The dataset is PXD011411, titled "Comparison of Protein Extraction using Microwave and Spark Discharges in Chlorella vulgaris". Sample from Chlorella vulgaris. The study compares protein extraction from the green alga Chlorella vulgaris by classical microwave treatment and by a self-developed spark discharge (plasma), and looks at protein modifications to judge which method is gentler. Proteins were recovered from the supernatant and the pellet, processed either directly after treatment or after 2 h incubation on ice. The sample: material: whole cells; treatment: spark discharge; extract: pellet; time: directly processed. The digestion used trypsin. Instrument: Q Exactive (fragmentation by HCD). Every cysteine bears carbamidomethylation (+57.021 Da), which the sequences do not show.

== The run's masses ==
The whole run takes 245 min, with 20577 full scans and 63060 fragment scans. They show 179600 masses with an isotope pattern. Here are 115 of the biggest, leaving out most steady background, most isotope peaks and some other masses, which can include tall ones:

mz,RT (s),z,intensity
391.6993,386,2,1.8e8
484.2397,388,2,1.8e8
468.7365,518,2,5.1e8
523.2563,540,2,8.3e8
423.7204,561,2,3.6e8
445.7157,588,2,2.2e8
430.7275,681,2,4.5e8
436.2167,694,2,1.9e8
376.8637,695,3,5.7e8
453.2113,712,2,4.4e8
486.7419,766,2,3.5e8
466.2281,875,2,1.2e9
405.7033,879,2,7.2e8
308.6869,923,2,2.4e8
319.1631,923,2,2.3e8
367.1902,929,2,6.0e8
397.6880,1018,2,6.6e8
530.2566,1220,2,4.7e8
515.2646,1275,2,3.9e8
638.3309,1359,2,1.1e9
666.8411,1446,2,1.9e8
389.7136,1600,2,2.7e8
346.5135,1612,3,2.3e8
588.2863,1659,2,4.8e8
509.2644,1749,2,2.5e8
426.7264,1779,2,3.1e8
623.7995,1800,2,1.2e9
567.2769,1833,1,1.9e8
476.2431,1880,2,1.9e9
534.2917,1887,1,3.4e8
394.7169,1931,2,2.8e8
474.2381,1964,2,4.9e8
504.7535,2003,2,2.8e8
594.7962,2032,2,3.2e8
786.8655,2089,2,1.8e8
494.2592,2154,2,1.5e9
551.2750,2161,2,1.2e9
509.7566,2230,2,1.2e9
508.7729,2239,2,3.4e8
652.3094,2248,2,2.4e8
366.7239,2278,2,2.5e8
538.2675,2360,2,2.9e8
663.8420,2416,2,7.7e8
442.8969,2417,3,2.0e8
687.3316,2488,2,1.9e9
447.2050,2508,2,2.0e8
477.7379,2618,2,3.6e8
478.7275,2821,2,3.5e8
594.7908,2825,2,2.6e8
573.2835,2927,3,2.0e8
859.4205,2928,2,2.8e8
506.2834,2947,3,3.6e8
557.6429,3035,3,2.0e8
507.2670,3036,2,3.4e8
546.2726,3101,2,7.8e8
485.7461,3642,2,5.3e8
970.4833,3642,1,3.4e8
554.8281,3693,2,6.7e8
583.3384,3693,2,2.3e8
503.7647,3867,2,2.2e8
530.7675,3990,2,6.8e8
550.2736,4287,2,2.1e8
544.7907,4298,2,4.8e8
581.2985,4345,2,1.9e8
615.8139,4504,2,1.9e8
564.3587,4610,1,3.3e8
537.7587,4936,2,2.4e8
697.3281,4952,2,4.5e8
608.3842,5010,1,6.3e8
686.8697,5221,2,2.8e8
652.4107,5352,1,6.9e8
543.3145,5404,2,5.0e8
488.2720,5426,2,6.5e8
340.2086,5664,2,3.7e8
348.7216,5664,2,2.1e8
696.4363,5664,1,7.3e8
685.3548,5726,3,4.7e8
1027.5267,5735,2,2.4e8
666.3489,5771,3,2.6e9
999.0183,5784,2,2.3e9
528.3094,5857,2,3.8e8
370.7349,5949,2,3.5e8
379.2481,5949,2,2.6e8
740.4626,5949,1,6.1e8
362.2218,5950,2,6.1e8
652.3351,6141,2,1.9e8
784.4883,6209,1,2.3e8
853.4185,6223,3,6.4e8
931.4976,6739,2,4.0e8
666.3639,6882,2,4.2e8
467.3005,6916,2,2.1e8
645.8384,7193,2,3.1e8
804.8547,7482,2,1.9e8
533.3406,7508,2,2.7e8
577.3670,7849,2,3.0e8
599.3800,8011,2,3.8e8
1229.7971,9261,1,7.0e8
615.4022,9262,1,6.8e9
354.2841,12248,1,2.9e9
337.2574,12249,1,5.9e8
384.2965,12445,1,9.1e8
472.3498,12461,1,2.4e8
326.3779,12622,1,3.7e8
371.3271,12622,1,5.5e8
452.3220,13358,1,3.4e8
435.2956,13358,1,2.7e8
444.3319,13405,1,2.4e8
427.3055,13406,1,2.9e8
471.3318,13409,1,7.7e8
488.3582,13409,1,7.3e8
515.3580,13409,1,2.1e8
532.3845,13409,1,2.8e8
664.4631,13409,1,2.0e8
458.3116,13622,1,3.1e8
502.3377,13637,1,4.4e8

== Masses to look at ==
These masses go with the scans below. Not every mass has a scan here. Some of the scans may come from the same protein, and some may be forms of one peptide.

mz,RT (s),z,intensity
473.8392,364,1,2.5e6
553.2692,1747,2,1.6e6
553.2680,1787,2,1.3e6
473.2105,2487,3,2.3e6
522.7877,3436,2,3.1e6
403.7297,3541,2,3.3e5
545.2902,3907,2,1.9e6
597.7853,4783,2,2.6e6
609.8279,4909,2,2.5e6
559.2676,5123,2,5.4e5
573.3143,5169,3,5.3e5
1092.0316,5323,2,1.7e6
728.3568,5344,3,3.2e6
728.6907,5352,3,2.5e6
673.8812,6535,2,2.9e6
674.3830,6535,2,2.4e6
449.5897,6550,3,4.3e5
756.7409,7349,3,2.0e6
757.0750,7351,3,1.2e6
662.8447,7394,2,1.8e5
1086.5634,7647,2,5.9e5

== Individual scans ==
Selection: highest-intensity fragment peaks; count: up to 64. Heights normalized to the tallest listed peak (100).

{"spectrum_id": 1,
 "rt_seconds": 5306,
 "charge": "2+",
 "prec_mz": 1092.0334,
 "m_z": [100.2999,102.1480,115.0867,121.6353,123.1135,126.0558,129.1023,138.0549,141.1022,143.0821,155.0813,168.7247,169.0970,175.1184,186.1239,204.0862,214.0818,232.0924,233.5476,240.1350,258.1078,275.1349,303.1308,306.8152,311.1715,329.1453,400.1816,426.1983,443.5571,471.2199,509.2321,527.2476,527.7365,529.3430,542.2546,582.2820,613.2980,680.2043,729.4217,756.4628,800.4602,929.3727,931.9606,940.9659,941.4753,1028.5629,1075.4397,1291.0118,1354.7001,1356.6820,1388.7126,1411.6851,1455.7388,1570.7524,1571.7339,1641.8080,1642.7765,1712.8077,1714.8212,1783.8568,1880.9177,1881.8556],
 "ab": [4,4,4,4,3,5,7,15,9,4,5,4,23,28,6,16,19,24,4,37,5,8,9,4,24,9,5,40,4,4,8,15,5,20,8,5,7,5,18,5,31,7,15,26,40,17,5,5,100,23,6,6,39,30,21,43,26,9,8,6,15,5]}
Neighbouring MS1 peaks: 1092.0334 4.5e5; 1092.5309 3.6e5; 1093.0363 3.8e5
Best hit: SSGAPAAADTPNDEVAAEQLLR [very strong, 99%]
Peak assignments:
- 115.0867: internal-AA-28
- 141.1022: internal-AP-28
- 143.0821: internal-AA
- 169.0970: internal-AP
- 175.1184: y1
- 214.0818: b3-18
- 232.0924: b3
- 240.1350: internal-APA
- 258.1078: internal-EQ
- 275.1349: a4
- 303.1308: b4
- 311.1715: internal-APAA
- 329.1453: internal-AEQ
- 400.1816: b5
- 426.1983: internal-PAAAD
- 471.2199: b6
- 527.2476: internal-PAAADT
- 529.3430: y4
- 542.2546: b7
- 613.2980: b8
- 729.4217: y6
- 800.4602: y7
- 931.9606: y18-18^2+
- 940.9659: y18^2+
- 941.4753: y18^2+ iso1
- 1028.5629: y9
- 1354.7001: y12
- 1455.7388: y13
- 1570.7524: y14
- 1641.8080: y15
- 1783.8568: y17
- 1880.9177: y18

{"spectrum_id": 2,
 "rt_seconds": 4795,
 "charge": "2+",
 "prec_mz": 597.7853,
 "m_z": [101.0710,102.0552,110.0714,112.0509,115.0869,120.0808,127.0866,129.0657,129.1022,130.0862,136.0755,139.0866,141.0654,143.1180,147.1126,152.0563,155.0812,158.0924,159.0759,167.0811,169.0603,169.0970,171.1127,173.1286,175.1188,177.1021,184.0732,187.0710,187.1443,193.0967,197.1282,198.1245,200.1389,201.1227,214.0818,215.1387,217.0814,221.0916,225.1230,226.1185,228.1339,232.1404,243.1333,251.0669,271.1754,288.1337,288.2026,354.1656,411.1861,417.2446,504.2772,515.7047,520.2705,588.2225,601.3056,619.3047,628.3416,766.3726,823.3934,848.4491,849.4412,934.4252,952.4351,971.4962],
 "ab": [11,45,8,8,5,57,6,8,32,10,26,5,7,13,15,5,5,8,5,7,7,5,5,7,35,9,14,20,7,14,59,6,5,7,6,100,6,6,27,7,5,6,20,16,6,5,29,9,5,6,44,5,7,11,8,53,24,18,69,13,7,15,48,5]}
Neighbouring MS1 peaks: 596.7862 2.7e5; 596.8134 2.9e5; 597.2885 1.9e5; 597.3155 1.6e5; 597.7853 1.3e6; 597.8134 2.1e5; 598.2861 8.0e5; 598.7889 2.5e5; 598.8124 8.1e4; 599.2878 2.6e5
Best hit: ELEGFDSELR [very strong, 99%]
Peak assignments:
- 102.0552: a1
- 120.0808: immonium F
- 158.0924: y1-17
- 159.0759: internal-EG-28
- 169.0603: internal-EG-18
- 175.1188: y1
- 187.0710: internal-EG
- 215.1387: a2
- 217.0814: internal-SE
- 225.1230: b2-18
- 243.1333: b2
- 271.1754: y2-17
- 288.2026: y2
- 354.1656: b3-18
- 411.1861: b4-18
- 417.2446: y3
- 504.2772: y4
- 619.3047: y5
- 766.3726: y6
- 823.3934: y7
- 934.4252: y8-18
- 952.4351: y8

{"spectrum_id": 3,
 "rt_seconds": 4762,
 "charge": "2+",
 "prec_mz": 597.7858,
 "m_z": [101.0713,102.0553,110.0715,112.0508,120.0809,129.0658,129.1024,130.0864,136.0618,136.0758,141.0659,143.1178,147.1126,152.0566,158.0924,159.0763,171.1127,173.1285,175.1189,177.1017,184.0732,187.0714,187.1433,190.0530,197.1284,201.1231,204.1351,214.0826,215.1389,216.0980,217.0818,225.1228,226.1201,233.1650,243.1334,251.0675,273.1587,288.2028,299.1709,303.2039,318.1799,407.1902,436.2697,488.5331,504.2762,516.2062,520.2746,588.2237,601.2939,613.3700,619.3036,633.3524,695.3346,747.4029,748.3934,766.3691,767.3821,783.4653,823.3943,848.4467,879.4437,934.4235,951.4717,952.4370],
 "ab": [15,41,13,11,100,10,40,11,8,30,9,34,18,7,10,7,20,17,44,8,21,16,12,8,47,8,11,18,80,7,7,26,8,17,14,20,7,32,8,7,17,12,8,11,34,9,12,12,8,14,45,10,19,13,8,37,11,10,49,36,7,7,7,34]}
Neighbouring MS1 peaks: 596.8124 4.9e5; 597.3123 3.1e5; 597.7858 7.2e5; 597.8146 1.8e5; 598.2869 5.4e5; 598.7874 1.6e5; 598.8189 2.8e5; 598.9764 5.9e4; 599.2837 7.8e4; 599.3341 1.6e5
Same precursor as scan 2. Shared peaks include that scan's b2, y1, y2, y4, y5, y6, y7 and y8.
Best hit: ELEGFDSELR [very strong, 99%]
Peak assignments:
- 102.0553: a1
- 120.0809: immonium F
- 158.0924: y1-17
- 159.0763: internal-EG-28
- 175.1189: y1
- 187.0714: internal-EG
- 215.1389: a2
- 217.0818: internal-SE
- 225.1228: b2-18
- 243.1334: b2
- 288.2028: y2
- 504.2762: y4
- 601.2939: y5-18
- 619.3036: y5
- 766.3691: y6
- 823.3943: y7
- 934.4235: y8-18
- 952.4370: y8

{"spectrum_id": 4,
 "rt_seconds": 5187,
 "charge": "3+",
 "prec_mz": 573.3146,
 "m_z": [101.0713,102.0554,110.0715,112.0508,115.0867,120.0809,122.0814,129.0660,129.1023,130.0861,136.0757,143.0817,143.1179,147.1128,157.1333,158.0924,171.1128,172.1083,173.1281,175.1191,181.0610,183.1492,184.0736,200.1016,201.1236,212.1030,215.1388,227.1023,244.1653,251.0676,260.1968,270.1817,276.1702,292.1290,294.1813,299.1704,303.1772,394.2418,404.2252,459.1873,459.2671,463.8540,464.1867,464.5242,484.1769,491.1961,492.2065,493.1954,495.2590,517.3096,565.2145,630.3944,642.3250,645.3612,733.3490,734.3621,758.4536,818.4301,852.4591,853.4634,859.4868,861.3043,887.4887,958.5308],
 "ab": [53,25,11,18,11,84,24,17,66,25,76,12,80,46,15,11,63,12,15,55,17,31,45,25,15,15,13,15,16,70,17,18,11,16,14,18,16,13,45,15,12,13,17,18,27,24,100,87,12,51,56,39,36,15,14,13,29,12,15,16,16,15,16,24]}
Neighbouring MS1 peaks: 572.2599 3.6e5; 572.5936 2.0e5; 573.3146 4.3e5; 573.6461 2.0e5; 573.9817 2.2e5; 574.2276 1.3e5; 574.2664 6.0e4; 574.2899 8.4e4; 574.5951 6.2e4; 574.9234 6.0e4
Best hit: AVVAQYQAEQLLTQR [very strong, 99%]
Peak assignments:
- 101.0713: immonium Q
- 102.0554: immonium E
- 136.0757: immonium Y
- 143.1179: a2
- 158.0924: y1-17
- 171.1128: b2
- 175.1191: y1
- 270.1817: b3
- 299.1704: internal-VAQ
- 303.1772: y2
- 404.2252: y3
- 492.2065: internal-YQAE
- 517.3096: y4
- 630.3944: y5
- 758.4536: y6
- 887.4887: y7
- 958.5308: y8

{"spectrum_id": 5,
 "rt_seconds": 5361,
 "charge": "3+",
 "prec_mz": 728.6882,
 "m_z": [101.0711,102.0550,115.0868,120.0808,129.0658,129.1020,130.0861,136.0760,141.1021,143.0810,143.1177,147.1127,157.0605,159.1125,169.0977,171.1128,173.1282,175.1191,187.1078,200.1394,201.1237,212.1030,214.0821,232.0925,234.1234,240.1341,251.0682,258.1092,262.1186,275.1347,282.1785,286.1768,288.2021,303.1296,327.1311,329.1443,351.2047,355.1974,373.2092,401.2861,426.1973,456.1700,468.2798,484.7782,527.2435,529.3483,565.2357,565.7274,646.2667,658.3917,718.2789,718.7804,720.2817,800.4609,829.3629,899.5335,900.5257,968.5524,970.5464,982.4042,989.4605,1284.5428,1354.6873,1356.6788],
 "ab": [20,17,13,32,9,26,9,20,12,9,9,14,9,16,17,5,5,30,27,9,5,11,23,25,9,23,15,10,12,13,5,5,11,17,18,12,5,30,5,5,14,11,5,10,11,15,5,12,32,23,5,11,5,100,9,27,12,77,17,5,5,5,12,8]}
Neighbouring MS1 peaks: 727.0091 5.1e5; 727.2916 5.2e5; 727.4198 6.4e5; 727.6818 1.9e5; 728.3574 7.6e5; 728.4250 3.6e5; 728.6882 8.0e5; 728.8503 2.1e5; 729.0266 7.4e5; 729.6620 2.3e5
Best hit: SSGAPAAADTPNDEVAAEQLLR picked at isotope +1 [strong, 85%]
Peak assignments:
- 101.0711: immonium Q
- 102.0550: immonium E
- 157.0605: b2-18
- 175.1191: y1
- 214.0821: b3-18
- 232.0925: b3
- 240.1341: internal-APA
- 258.1092: internal-AAD
- 275.1347: a4
- 288.2021: y2
- 303.1296: b4
- 327.1311: internal-PND
- 329.1443: internal-AEQ
- 401.2861: y3
- 426.1973: internal-PAAAD
- 456.1700: internal-PNDE
- 527.2435: internal-PAAADT
- 529.3483: y4
- 658.3917: y5
- 800.4609: y7
- 829.3629: b10
- 899.5335: y8
- 1284.5428: b14
- 1354.6873: y12

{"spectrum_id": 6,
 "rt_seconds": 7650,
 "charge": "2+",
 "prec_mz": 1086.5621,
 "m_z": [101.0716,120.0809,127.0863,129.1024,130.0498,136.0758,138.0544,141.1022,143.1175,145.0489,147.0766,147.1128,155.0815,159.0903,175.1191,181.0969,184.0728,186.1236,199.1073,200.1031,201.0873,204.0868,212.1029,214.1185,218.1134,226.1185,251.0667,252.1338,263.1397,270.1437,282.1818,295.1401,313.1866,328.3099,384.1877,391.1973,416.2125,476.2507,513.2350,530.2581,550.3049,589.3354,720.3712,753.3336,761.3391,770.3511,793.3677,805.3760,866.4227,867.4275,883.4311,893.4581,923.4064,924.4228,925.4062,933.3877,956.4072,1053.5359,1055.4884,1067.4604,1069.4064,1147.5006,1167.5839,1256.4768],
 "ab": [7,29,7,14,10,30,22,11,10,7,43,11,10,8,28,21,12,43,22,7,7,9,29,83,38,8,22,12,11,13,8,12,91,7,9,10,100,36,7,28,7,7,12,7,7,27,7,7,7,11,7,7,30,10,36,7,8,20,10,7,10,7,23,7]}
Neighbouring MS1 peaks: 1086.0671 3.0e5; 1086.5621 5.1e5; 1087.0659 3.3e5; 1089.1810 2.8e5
Best hit: NVVYLPSGGPNM(ox)LLGINPTAQ picked at isotope +1 [strong, 85%]
Peak assignments:
- 101.0716: immonium Q
- 127.0863: internal-GP-28
- 130.0498: y1-17
- 136.0758: immonium Y
- 147.0766: y1
- 155.0815: internal-GP
- 181.0969: internal-PT-18
- 186.1236: a2
- 199.1073: internal-PT
- 200.1031: y2-18
- 201.0873: y2-17
- 212.1029: internal-PN
- 214.1185: b2
- 218.1134: y2
- 252.1338: internal-PTA-18
- 263.1397: internal-VY
- 270.1437: internal-PTA
- 313.1866: b3
- 384.1877: internal-NPTA
- 416.2125: y4
- 476.2507: b4
- 513.2350: y5-17
- 530.2581: y5
- 589.3354: b5

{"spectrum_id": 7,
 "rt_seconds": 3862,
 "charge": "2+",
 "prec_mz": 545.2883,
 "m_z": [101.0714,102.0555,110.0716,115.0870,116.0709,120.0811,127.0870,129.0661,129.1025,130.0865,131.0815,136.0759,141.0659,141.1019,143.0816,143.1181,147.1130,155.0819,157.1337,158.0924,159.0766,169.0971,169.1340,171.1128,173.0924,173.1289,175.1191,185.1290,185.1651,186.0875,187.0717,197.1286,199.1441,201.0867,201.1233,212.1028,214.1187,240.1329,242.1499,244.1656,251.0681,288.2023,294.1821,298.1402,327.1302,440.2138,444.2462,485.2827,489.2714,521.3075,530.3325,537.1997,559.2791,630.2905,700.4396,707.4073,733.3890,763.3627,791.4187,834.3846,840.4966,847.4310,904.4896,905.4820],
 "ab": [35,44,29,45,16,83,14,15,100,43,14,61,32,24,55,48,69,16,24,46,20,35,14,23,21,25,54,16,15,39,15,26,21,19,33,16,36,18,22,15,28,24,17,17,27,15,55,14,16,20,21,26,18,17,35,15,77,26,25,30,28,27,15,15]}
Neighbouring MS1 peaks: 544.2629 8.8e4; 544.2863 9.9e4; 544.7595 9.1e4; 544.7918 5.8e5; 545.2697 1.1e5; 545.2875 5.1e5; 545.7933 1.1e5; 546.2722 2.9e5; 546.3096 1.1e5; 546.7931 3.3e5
Best hit: NAGM(ox)GLIELR [strong, 85%]; or AAVNPDNLFK picked at isotope +1 [very weak, 10%]
Peak assignments (first sequence):
- 102.0555: immonium E
- 158.0924: a2
- 175.1191: y1
- 186.0875: b2
- 288.2023: y2
- 530.3325: y4
- 700.4396: y6
- 840.4966: y8-64
- 904.4896: y8

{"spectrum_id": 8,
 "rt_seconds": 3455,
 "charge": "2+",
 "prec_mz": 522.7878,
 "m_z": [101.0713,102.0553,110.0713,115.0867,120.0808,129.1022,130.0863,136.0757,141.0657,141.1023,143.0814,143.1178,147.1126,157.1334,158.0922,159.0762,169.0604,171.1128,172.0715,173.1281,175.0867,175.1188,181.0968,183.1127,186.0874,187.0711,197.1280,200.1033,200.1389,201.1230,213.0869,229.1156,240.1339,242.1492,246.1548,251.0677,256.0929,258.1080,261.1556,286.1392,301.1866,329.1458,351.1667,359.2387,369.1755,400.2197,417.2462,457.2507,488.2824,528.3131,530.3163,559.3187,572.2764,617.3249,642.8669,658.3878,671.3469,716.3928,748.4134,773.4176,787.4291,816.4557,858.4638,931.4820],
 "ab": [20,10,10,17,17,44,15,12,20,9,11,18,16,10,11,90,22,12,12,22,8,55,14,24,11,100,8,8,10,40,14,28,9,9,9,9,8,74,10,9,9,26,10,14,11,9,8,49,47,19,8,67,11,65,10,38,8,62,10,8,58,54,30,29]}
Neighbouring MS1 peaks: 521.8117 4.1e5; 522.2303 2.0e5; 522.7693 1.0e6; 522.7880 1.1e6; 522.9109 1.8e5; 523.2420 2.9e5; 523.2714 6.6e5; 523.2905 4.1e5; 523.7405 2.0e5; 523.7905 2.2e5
Best hit: LDGTVAALER [very strong, 99%]
Peak assignments:
- 102.0553: immonium E
- 158.0922: y1-17
- 175.1188: y1
- 201.1230: a2
- 229.1156: b2
- 242.1492: internal-VAA
- 286.1392: b3
- 369.1755: b4-18
- 400.2197: y3-17
- 417.2462: y3
- 488.2824: y4
- 559.3187: y5
- 658.3878: y6
- 816.4557: y8
- 931.4820: y9
Likely interfering peptide: DAAAVEELAR (2+, m/z 522.77): b2 187.0711, y2 246.1548, b3 258.1080, b4 329.1458, y3 359.2387, y5 617.3249, y6 716.3928, y7 787.4291, y8 858.4638

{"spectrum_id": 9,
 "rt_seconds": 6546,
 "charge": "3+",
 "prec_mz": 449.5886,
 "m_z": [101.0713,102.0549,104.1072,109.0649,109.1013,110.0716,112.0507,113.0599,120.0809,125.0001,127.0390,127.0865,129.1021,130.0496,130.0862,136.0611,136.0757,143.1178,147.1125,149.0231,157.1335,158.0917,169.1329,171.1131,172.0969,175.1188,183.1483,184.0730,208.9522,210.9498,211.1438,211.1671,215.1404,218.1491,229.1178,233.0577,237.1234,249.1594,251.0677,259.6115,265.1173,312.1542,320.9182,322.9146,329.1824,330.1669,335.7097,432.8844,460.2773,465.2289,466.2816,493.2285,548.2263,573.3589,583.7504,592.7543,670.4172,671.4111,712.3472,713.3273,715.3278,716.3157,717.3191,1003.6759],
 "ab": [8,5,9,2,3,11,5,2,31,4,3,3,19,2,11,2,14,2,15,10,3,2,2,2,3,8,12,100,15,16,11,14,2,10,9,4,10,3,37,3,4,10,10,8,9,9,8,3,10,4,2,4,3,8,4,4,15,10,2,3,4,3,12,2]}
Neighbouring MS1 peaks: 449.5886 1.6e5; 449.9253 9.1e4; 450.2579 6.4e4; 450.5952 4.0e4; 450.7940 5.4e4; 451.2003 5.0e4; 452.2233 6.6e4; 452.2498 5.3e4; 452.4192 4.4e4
Best hit: LDTYIAPLLEAK [very strong, 99%]
Peak assignments:
- 102.0549: immonium E
- 129.1021: y1-18
- 130.0862: y1-17
- 136.0757: immonium Y
- 147.1125: y1
- 218.1491: y2
- 229.1178: b2
- 312.1542: b3-18
- 329.1824: y3-18
- 330.1669: b3
- 335.7097: y6^2+
- 460.2773: y4
- 493.2285: b4
- 573.3589: y5
- 670.4172: y6

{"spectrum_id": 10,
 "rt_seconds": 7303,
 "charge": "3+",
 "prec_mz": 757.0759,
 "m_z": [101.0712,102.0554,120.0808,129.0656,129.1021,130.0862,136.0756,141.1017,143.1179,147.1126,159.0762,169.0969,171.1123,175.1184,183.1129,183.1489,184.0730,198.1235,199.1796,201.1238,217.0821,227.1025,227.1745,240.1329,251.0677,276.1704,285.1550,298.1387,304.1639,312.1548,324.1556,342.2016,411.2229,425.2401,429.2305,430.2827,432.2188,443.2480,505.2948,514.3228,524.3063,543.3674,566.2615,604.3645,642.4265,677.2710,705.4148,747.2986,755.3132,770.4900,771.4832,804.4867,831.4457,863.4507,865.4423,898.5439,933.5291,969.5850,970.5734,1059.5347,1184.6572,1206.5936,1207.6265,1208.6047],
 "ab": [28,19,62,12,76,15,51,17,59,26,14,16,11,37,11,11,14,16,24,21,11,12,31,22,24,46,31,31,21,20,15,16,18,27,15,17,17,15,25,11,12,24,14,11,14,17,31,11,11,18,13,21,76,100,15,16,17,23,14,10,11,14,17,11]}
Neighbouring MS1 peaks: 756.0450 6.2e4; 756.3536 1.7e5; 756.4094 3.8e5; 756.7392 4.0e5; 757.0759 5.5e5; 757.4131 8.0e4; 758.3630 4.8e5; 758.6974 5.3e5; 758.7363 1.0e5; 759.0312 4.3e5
Best hit: LLDTVPPEAM(ox)SQAQQVIAAIR picked at isotope +2 [very strong, 98%]
Peak assignments:
- 101.0712: immonium Q
- 102.0554: immonium E
- 175.1184: y1
- 199.1796: a2
- 227.1745: b2
- 298.1387: internal-PEA
- 324.1556: internal-PPE
- 342.2016: b3
- 425.2401: b4-18
- 429.2305: internal-LDTV
- 430.2827: y4
- 443.2480: b4
- 524.3063: b5-18
- 543.3674: y5
- 642.4265: y6
- 770.4900: y7
- 831.4457: y16-64^2+
- 863.4507: y16^2+
- 898.5439: y8
- 969.5850: y9
- 1184.6572: y11

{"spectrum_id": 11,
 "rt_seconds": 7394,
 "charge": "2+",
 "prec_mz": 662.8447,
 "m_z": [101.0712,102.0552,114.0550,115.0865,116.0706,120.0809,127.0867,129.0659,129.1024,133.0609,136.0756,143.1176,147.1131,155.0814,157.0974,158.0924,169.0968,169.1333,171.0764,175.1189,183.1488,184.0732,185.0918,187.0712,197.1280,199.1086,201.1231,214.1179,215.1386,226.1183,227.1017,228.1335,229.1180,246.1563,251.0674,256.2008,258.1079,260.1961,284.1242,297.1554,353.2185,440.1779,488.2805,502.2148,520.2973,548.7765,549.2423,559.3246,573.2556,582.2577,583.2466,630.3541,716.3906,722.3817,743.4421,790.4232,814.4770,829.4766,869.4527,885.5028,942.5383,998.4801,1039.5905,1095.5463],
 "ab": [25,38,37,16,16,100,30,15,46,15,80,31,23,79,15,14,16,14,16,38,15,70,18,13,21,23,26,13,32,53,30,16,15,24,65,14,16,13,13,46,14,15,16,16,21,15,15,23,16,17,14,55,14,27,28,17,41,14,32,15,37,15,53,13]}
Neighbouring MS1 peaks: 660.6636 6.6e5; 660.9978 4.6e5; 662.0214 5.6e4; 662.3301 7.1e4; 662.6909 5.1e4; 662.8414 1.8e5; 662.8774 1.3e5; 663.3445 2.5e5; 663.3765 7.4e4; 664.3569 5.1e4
Best hit: (ac)-AGDPGAALAALEAR [very strong, 99%]
Peak assignments:
- 102.0552: immonium E
- 114.0550: b1
- 158.0924: y1-17
- 171.0764: b2
- 175.1189: y1
- 226.1183: internal-PGA
- 246.1563: y2
- 258.1079: a3
- 297.1554: internal-PGAA
- 440.1779: b5
- 488.2805: y4
- 520.2973: y11^2+
- 559.3246: y5
- 582.2577: b7
- 630.3541: y6
- 743.4421: y7
- 814.4770: y8
- 942.5383: y10
- 1039.5905: y11

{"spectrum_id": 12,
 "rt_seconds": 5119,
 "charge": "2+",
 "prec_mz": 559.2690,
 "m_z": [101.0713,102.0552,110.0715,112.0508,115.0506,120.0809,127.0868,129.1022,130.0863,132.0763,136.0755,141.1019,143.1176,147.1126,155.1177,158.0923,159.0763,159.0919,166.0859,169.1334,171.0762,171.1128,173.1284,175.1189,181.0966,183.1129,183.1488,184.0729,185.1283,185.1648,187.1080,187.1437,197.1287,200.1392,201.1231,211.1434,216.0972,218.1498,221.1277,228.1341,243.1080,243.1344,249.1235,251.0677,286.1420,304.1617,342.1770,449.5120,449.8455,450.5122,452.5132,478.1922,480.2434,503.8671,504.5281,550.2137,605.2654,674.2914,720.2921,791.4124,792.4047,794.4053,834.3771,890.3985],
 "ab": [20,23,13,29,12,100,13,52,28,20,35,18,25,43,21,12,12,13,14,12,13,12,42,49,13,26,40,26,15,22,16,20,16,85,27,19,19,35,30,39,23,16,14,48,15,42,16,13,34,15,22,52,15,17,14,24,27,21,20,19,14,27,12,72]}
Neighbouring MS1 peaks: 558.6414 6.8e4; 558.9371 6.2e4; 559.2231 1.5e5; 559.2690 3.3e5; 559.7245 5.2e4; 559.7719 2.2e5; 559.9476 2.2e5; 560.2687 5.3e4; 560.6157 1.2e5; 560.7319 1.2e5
Best hit: NLGLDWDER [very strong, 99%]
Peak assignments:
- 102.0552: immonium E
- 158.0923: y1-17
- 159.0919: immonium W
- 175.1189: y1
- 200.1392: a2
- 228.1341: b2
- 286.1420: internal-GLD
- 304.1617: y2
- 605.2654: y4
- 720.2921: y5
- 890.3985: y7

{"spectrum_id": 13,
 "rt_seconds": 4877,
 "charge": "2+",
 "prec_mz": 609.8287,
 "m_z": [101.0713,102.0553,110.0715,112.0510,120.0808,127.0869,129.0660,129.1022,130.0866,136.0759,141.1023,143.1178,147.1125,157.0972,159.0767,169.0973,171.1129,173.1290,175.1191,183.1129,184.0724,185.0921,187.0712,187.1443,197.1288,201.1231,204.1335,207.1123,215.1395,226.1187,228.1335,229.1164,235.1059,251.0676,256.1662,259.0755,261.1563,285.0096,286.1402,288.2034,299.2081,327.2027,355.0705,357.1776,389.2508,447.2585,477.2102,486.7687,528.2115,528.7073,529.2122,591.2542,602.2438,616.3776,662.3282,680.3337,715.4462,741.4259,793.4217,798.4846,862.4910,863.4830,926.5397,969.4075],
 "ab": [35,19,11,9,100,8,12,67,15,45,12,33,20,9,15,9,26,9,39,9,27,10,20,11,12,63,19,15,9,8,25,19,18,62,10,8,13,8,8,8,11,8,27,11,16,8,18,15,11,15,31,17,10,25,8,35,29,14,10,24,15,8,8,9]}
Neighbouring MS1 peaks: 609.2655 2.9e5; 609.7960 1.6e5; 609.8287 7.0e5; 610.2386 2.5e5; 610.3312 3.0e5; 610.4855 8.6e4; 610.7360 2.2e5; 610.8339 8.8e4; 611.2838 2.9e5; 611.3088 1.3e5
Best hit: DLQM(ox)VNITLR [very strong, 99%]
Peak assignments:
- 101.0713: immonium Q
- 175.1191: y1
- 201.1231: a2
- 229.1164: b2
- 288.2034: y2
- 357.1776: b3
- 389.2508: y3
- 486.7687: y8-18^2+
- 616.3776: y5
- 715.4462: y6
- 798.4846: y7-64
- 926.5397: y8-64

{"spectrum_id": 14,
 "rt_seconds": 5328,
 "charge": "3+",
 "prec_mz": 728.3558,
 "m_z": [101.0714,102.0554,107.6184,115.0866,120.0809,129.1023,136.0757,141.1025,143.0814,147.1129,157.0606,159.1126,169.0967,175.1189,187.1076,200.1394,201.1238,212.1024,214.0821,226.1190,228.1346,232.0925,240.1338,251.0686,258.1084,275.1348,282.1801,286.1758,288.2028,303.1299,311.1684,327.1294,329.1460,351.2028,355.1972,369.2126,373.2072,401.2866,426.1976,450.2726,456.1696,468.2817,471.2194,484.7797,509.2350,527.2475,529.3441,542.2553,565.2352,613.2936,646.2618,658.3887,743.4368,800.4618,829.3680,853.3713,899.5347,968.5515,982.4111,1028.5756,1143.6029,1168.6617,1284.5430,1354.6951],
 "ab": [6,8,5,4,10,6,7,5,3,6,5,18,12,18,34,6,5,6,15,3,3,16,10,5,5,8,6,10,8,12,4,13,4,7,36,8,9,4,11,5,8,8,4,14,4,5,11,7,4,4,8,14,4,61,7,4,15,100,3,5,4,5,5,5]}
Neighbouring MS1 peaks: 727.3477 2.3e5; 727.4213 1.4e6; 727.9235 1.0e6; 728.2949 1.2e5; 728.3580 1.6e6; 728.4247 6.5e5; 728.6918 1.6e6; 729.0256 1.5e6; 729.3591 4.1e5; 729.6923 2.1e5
Same neutral mass as scan 1, in a different charge state and at about the same time. The peaks in common include scan 1's b6, b7, b8, y1, y4, y7, y9 and y12.
Best hit: SSGAPAAADTPNDEVAAEQLLR [very strong, 99%]
Peak assignments:
- 101.0714: immonium Q
- 102.0554: immonium E
- 157.0606: b2-18
- 175.1189: y1
- 214.0821: b3-18
- 226.1190: internal-GAP
- 232.0925: b3
- 240.1338: internal-APA
- 258.1084: internal-AAD
- 275.1348: a4
- 288.2028: y2
- 303.1299: b4
- 311.1684: internal-APAA
- 327.1294: internal-PND
- 329.1460: internal-AEQ
- 401.2866: y3
- 426.1976: internal-PAAAD
- 450.2726: y8^2+
- 456.1696: internal-PNDE
- 471.2194: b6
- 527.2475: internal-PAAADT
- 529.3441: y4
- 542.2553: b7
- 613.2936: b8
- 658.3887: y5
- 800.4618: y7
- 829.3680: b10
- 899.5347: y8
- 1028.5756: y9
- 1143.6029: y10
- 1284.5430: b14
- 1354.6951: y12

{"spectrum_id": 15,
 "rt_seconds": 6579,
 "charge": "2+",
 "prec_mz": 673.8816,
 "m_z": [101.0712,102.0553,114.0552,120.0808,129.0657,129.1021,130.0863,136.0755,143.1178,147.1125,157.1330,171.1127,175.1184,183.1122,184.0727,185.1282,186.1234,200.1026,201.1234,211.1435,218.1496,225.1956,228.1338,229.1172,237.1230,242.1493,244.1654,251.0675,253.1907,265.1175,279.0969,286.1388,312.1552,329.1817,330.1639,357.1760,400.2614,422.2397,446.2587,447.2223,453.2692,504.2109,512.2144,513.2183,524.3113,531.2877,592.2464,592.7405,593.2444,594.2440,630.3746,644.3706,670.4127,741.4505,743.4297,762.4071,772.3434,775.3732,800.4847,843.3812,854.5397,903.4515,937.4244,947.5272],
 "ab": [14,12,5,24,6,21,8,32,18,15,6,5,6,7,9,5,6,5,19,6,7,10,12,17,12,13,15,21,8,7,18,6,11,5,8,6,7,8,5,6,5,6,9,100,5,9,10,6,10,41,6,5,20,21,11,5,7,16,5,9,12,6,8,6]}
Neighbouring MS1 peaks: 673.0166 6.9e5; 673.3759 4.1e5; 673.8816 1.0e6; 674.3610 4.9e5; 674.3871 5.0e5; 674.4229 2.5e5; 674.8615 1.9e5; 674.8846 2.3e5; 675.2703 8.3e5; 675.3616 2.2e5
Same neutral mass as scan 9, at another charge. Recurring here: scan 9's b2, b3, y1, y2 and y6.
Best hit: LDTYIAPLLEAK [very strong, 99%]
Peak assignments:
- 102.0553: immonium E
- 129.1021: y1-18
- 130.0863: y1-17
- 136.0755: immonium Y
- 147.1125: y1
- 201.1234: a2
- 218.1496: y2
- 229.1172: b2
- 312.1552: b3-18
- 329.1817: y3-18
- 330.1639: b3
- 453.2692: internal-PLLE
- 670.4127: y6
- 741.4505: y7
- 854.5397: y8

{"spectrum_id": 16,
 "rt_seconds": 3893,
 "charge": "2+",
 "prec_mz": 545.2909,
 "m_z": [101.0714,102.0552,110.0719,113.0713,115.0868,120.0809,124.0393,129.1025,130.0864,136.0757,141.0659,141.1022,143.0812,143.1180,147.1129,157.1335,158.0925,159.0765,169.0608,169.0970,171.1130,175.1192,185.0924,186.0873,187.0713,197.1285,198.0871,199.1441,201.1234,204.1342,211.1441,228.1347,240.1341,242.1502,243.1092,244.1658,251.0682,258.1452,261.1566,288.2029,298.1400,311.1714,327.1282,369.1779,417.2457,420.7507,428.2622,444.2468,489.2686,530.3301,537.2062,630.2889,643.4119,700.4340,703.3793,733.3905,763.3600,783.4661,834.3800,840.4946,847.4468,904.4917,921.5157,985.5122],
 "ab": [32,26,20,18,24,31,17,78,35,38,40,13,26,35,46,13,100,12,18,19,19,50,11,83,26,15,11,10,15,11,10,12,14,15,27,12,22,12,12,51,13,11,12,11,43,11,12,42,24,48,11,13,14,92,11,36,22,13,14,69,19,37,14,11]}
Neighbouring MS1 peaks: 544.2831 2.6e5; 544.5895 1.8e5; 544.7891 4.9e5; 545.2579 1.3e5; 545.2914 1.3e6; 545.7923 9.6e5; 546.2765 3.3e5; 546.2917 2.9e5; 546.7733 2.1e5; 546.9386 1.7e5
The same precursor as scan 7. Shared peaks include that scan's b2, y1, y2, y4, y6 and y8.
Best hit: NAGM(ox)GLIELR [very strong, 99%]
Peak assignments:
- 102.0552: immonium E
- 158.0925: a2
- 169.0608: b2-17
- 175.1192: y1
- 186.0873: b2
- 243.1092: b3
- 288.2029: y2
- 417.2457: y3
- 530.3301: y4
- 643.4119: y5
- 700.4340: y6
- 840.4946: y8-64
- 904.4917: y8

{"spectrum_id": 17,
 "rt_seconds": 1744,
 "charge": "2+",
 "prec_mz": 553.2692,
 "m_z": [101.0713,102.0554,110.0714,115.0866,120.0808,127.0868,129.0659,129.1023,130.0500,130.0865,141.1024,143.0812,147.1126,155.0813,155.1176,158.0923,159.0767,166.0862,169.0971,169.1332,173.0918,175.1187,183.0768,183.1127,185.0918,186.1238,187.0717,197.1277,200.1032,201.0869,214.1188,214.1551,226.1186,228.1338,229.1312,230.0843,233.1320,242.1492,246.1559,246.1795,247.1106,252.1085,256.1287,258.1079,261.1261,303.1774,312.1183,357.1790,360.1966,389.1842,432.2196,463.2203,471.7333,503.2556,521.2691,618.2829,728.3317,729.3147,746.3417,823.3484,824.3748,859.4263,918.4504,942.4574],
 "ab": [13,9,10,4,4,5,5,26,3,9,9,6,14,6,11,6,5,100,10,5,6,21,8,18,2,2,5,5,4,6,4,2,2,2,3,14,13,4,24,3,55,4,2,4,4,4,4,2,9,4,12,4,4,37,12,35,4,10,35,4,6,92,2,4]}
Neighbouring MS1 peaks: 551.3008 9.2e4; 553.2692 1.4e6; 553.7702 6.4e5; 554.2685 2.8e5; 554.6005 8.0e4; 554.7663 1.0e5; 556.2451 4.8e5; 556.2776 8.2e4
Best hit: VM(ox)LQDAGEAR [very strong, 99%]
Peak assignments:
- 101.0713: immonium Q
- 102.0554: immonium E
- 129.0659: internal-AG
- 158.0923: y1-17
- 159.0767: internal-DA-28
- 173.0918: internal-EA-28
- 175.1187: y1
- 183.0768: internal-EA-18
- 183.1127: b2-64
- 187.0717: internal-DA
- 201.0869: internal-EA
- 214.1551: internal-LQ-28
- 229.1312: y2-17
- 233.1320: internal-M(ox)L-28
- 242.1492: internal-LQ
- 246.1559: y2
- 247.1106: b2
- 258.1079: internal-AGE
- 261.1261: internal-M(ox)L
- 357.1790: internal-LQD
- 360.1966: b3
- 389.1842: internal-M(ox)LQ
- 432.2196: y4
- 503.2556: y5
- 521.2691: precursor-64^2+
- 618.2829: y6
- 728.3317: y7-18
- 729.3147: y7-17
- 746.3417: y7
- 859.4263: y8
- 942.4574: y9-64

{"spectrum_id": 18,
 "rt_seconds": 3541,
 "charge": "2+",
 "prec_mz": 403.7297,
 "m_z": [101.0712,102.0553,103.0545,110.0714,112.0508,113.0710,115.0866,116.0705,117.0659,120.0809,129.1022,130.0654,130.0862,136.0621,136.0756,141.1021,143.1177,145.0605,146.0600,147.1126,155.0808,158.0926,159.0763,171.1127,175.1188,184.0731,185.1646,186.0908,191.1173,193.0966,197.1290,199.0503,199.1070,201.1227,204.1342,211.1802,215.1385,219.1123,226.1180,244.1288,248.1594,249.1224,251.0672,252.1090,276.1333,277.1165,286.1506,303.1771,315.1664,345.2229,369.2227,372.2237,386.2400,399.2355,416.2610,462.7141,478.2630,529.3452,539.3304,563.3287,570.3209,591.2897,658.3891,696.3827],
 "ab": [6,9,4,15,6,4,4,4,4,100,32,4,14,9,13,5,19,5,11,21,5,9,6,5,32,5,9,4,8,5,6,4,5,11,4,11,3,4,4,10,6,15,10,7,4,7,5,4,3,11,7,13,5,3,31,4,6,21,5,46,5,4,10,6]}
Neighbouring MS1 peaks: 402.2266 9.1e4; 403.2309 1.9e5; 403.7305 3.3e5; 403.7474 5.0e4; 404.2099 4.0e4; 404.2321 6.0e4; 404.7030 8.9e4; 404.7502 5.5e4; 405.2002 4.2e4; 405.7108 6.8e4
Best hit: SGVFAGLR [very strong, 99%]
Peak assignments:
- 117.0659: a2
- 120.0809: immonium F
- 145.0605: b2
- 158.0926: y1-17
- 175.1188: y1
- 226.1180: b3-18
- 244.1288: b3
- 276.1333: internal-FAG
- 345.2229: y3
- 399.2355: y4-17
- 416.2610: y4
- 563.3287: y5

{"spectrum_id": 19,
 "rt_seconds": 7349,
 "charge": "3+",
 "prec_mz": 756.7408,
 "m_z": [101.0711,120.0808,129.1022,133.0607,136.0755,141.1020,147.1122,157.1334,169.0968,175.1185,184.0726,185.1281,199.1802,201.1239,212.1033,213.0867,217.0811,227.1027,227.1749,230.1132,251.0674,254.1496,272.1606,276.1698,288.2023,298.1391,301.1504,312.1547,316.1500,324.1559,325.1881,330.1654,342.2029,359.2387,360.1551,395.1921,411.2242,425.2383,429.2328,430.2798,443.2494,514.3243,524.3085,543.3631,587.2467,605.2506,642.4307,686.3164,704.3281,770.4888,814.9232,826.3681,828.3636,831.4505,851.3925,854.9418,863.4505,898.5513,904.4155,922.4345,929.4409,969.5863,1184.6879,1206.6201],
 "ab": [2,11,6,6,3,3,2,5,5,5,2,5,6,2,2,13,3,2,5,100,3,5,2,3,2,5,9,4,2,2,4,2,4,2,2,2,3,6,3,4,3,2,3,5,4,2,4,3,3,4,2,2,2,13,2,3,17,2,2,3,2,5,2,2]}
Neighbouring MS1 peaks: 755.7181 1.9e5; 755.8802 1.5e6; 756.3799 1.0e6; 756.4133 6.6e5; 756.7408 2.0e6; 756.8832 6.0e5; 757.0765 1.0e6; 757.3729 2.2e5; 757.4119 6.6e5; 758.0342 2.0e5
Best hit: LLDTVPPEAM(ox)SQAQQVIAAIR picked at isotope +1 [very strong, 98%]
Peak assignments:
- 101.0711: immonium Q
- 175.1185: y1
- 199.1802: a2
- 227.1749: b2
- 288.2023: y2
- 298.1391: internal-PEA
- 312.1547: internal-LDT-18
- 316.1500: internal-DTV
- 324.1559: internal-PPE
- 330.1654: internal-LDT
- 342.2029: b3
- 359.2387: y3
- 395.1921: internal-PPEA
- 425.2383: b4-18
- 429.2328: internal-LDTV
- 430.2798: y4
- 443.2494: b4
- 524.3085: b5-18
- 543.3631: y5
- 642.4307: y6
- 770.4888: y7
- 814.9232: y15^2+
- 831.4505: y16-64^2+
- 854.9418: y16-17^2+
- 863.4505: y16^2+
- 898.5513: y8
- 969.5863: y9
- 1184.6879: y11

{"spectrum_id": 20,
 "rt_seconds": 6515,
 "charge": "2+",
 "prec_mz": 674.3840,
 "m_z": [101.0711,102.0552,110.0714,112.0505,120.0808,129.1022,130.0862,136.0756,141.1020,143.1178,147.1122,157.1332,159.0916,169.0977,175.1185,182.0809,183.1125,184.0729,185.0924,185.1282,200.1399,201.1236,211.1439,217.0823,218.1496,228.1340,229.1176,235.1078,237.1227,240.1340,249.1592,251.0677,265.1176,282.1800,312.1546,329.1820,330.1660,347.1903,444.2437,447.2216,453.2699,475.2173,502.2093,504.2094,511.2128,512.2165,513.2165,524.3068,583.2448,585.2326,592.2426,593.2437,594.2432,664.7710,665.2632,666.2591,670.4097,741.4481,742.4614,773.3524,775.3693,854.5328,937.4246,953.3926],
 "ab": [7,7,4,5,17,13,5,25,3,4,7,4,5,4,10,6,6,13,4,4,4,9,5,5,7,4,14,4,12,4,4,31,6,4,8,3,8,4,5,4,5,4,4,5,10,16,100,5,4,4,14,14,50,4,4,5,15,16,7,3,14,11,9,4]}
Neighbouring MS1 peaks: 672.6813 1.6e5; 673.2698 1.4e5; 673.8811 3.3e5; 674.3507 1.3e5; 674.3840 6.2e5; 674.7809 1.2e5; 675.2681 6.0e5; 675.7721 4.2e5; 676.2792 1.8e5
Best hit: LDTYIAPLLEAK picked at isotope +1 [very strong, 99%]
Peak assignments:
- 102.0552: immonium E
- 129.1022: y1-18
- 130.0862: y1-17
- 136.0756: immonium Y
- 147.1122: y1
- 200.1399: y2-18
- 201.1236: a2
- 218.1496: y2
- 229.1176: b2
- 282.1800: internal-IAP
- 312.1546: b3-18
- 329.1820: y3-18
- 330.1660: b3
- 347.1903: y3
- 453.2699: internal-PLLE
- 475.2173: b4-18
- 524.3068: internal-PLLEA
- 670.4097: y6
- 741.4481: y7
- 854.5328: y8

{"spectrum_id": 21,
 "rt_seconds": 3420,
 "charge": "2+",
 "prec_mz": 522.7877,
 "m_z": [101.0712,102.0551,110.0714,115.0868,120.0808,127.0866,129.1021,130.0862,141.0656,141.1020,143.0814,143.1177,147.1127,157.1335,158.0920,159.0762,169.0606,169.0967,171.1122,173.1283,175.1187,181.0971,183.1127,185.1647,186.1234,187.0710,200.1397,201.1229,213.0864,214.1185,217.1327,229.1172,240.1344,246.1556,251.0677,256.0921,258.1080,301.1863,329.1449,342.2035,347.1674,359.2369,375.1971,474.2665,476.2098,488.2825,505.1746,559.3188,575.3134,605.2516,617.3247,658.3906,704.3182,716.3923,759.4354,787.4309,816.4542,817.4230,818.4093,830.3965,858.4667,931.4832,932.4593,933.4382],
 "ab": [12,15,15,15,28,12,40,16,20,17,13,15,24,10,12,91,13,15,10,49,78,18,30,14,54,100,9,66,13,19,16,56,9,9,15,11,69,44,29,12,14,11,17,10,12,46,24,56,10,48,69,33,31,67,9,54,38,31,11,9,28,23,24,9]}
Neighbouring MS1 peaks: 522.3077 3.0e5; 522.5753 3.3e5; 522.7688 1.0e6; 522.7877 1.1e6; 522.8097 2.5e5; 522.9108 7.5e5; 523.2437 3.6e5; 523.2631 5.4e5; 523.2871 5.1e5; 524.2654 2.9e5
The same precursor as scan 8. Shared peaks include that scan's b2, y1, y4, y5, y6, y8 and y9.
Best hit: LDGTVAALER [very strong, 99%]
Peak assignments:
- 102.0551: immonium E
- 158.0920: y1-17
- 175.1187: y1
- 201.1229: a2
- 229.1172: b2
- 488.2825: y4
- 559.3188: y5
- 658.3906: y6
- 759.4354: y7
- 816.4542: y8
- 931.4832: y9
Likely interfering peptide: DAAAVEELAR (2+, m/z 522.77): b2 187.0710, y2 246.1556, b3 258.1080, b4 329.1449, y3 359.2369, y5 617.3247, y6 716.3923, y7 787.4309, y8 858.4667

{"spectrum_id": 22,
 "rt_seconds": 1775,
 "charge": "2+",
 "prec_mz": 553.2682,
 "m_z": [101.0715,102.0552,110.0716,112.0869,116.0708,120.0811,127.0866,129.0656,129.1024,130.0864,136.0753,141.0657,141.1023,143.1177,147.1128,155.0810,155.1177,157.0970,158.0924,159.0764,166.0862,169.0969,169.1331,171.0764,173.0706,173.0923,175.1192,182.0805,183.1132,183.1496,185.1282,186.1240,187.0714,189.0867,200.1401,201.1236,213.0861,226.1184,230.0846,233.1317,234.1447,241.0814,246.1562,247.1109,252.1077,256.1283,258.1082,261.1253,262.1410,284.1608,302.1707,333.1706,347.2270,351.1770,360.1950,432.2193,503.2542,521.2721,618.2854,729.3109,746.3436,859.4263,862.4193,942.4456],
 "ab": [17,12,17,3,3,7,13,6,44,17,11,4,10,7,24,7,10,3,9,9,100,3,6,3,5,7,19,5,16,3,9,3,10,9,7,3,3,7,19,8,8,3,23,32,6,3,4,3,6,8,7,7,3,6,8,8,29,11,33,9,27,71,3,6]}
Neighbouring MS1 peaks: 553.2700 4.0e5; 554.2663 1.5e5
The same precursor as scan 17. Shared peaks include scan 17's b3, y1, y2, y4, y5, y6, y7 and y8.
Best hit: VM(ox)LQDAGEAR [very strong, 99%]
Peak assignments:
- 101.0715: immonium Q
- 102.0552: immonium E
- 112.0869: immonium R-17
- 158.0924: y1-17
- 175.1192: y1
- 183.1132: b2-64
- 246.1562: y2
- 247.1109: b2
- 258.1082: internal-AGE
- 360.1950: b3
- 432.2193: y4
- 503.2542: y5
- 521.2721: precursor-64^2+
- 618.2854: y6
- 729.3109: y7-17
- 746.3436: y7
- 859.4263: y8

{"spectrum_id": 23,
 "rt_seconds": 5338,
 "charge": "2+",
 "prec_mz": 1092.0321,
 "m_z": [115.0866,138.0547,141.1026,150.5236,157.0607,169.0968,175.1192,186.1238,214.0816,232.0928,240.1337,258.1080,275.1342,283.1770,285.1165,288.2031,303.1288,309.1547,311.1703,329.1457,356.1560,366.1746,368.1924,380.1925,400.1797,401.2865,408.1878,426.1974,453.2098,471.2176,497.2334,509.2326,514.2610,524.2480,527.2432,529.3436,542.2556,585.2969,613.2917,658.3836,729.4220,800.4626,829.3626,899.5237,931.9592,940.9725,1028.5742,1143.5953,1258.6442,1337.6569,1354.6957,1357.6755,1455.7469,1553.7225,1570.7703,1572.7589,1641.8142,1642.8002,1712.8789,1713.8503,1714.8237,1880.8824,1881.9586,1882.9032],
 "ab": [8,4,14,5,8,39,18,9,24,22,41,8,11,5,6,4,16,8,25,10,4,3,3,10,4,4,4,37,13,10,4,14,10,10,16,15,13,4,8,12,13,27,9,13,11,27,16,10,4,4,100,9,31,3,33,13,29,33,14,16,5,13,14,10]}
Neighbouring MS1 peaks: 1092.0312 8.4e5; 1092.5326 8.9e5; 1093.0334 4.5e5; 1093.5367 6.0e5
Same precursor as scan 1. Recurring here: that scan's y6, y7, y9, y12, y13, y14, y15 and y18^2+.
Best hit: SSGAPAAADTPNDEVAAEQLLR [very strong, 99%]
Peak assignments:
- 141.1026: internal-AP-28
- 157.0607: b2-18
- 169.0968: internal-AP
- 175.1192: y1
- 214.0816: b3-18
- 232.0928: b3
- 240.1337: internal-APA
- 258.1080: internal-EQ
- 275.1342: a4
- 285.1165: b4-18
- 288.2031: y2
- 303.1288: b4
- 311.1703: internal-APAA
- 329.1457: internal-AEQ
- 400.1797: b5
- 401.2865: y3
- 426.1974: internal-PAAAD
- 453.2098: b6-18
- 471.2176: b6
- 514.2610: a7
- 524.2480: b7-18
- 527.2432: internal-PAAADT
- 529.3436: y4
- 542.2556: b7
- 585.2969: a8
- 613.2917: b8
- 658.3836: y5
- 729.4220: y6
- 800.4626: y7
- 829.3626: b10
- 899.5237: y8
- 931.9592: y18-18^2+
- 940.9725: y18^2+
- 1028.5742: y9
- 1143.5953: y10
- 1337.6569: y12-17
- 1354.6957: y12
- 1455.7469: y13
- 1553.7225: y14-17
- 1570.7703: y14
- 1641.8142: y15

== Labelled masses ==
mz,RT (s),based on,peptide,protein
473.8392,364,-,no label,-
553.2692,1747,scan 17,VM(ox)LQDAGEAR,DUF7880 domain-containing protein (A0A9D4TGA0)
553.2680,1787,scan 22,VM(ox)LQDAGEAR,DUF7880 domain-containing protein (A0A9D4TGA0)
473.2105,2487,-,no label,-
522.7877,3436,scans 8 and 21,LDGTVAALER,DUF7880 domain-containing protein (A0A9D4TGA0)
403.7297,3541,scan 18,SGVFAGLR,DUF7880 domain-containing protein (A0A9D4TGA0)
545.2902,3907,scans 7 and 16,NAGM(ox)GLIELR,Prohibitin (A0A9D4YZH2)
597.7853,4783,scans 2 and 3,ELEGFDSELR,DUF7880 domain-containing protein (A0A9D4TGA0)
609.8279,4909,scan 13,DLQM(ox)VNITLR,Prohibitin (A0A9D4YZH2)
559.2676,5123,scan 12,NLGLDWDER,Prohibitin (A0A9D4YZH2)
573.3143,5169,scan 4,AVVAQYQAEQLLTQR,Prohibitin (A0A9D4YZH2)
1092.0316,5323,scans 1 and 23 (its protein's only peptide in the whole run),SSGAPAAADTPNDEVAAEQLLR,Uncharacterized protein (A0A9D4TZ73) (rests on one peptide)
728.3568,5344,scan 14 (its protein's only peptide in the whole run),SSGAPAAADTPNDEVAAEQLLR,Uncharacterized protein (A0A9D4TZ73) (rests on one peptide)
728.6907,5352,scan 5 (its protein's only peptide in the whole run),SSGAPAAADTPNDEVAAEQLLR picked at isotope +1,Uncharacterized protein (A0A9D4TZ73) (rests on one peptide)
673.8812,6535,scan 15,LDTYIAPLLEAK,DUF7880 domain-containing protein (A0A9D4TGA0)
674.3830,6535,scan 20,LDTYIAPLLEAK picked at isotope +1,DUF7880 domain-containing protein (A0A9D4TGA0)
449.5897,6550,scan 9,LDTYIAPLLEAK,DUF7880 domain-containing protein (A0A9D4TGA0)
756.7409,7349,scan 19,LLDTVPPEAM(ox)SQAQQVIAAIR picked at isotope +1,DUF7880 domain-containing protein (A0A9D4TGA0)
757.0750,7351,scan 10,LLDTVPPEAM(ox)SQAQQVIAAIR picked at isotope +2,DUF7880 domain-containing protein (A0A9D4TGA0)
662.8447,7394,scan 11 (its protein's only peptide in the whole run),(ac)-AGDPGAALAALEAR,Chromatin modification-related protein MEAF6 (A0A9D4TUJ5) (rests on one peptide)
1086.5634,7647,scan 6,NVVYLPSGGPNM(ox)LLGINPTAQ picked at isotope +1,Prohibitin (A0A9D4YZH2)

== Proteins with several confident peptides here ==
- Scans 2, 3, 8, 9, 10, 15, 17, 18, 19, 20, 21 and 22: 6 peptides of DUF7880 domain-containing protein (D9Q98_008206, A0A9D4TGA0). These scans cover residues 100-111, 120-129, 134-141, 170-179 and 195-225 of its 250 residues.
- Scans 4, 6, 7, 12, 13 and 16: 5 peptides of Prohibitin (D9Q98_003494, A0A9D4YZH2). These scans cover residues 94-103, 119-127, 139-153, 240-249 and 266-286 of its 286 residues.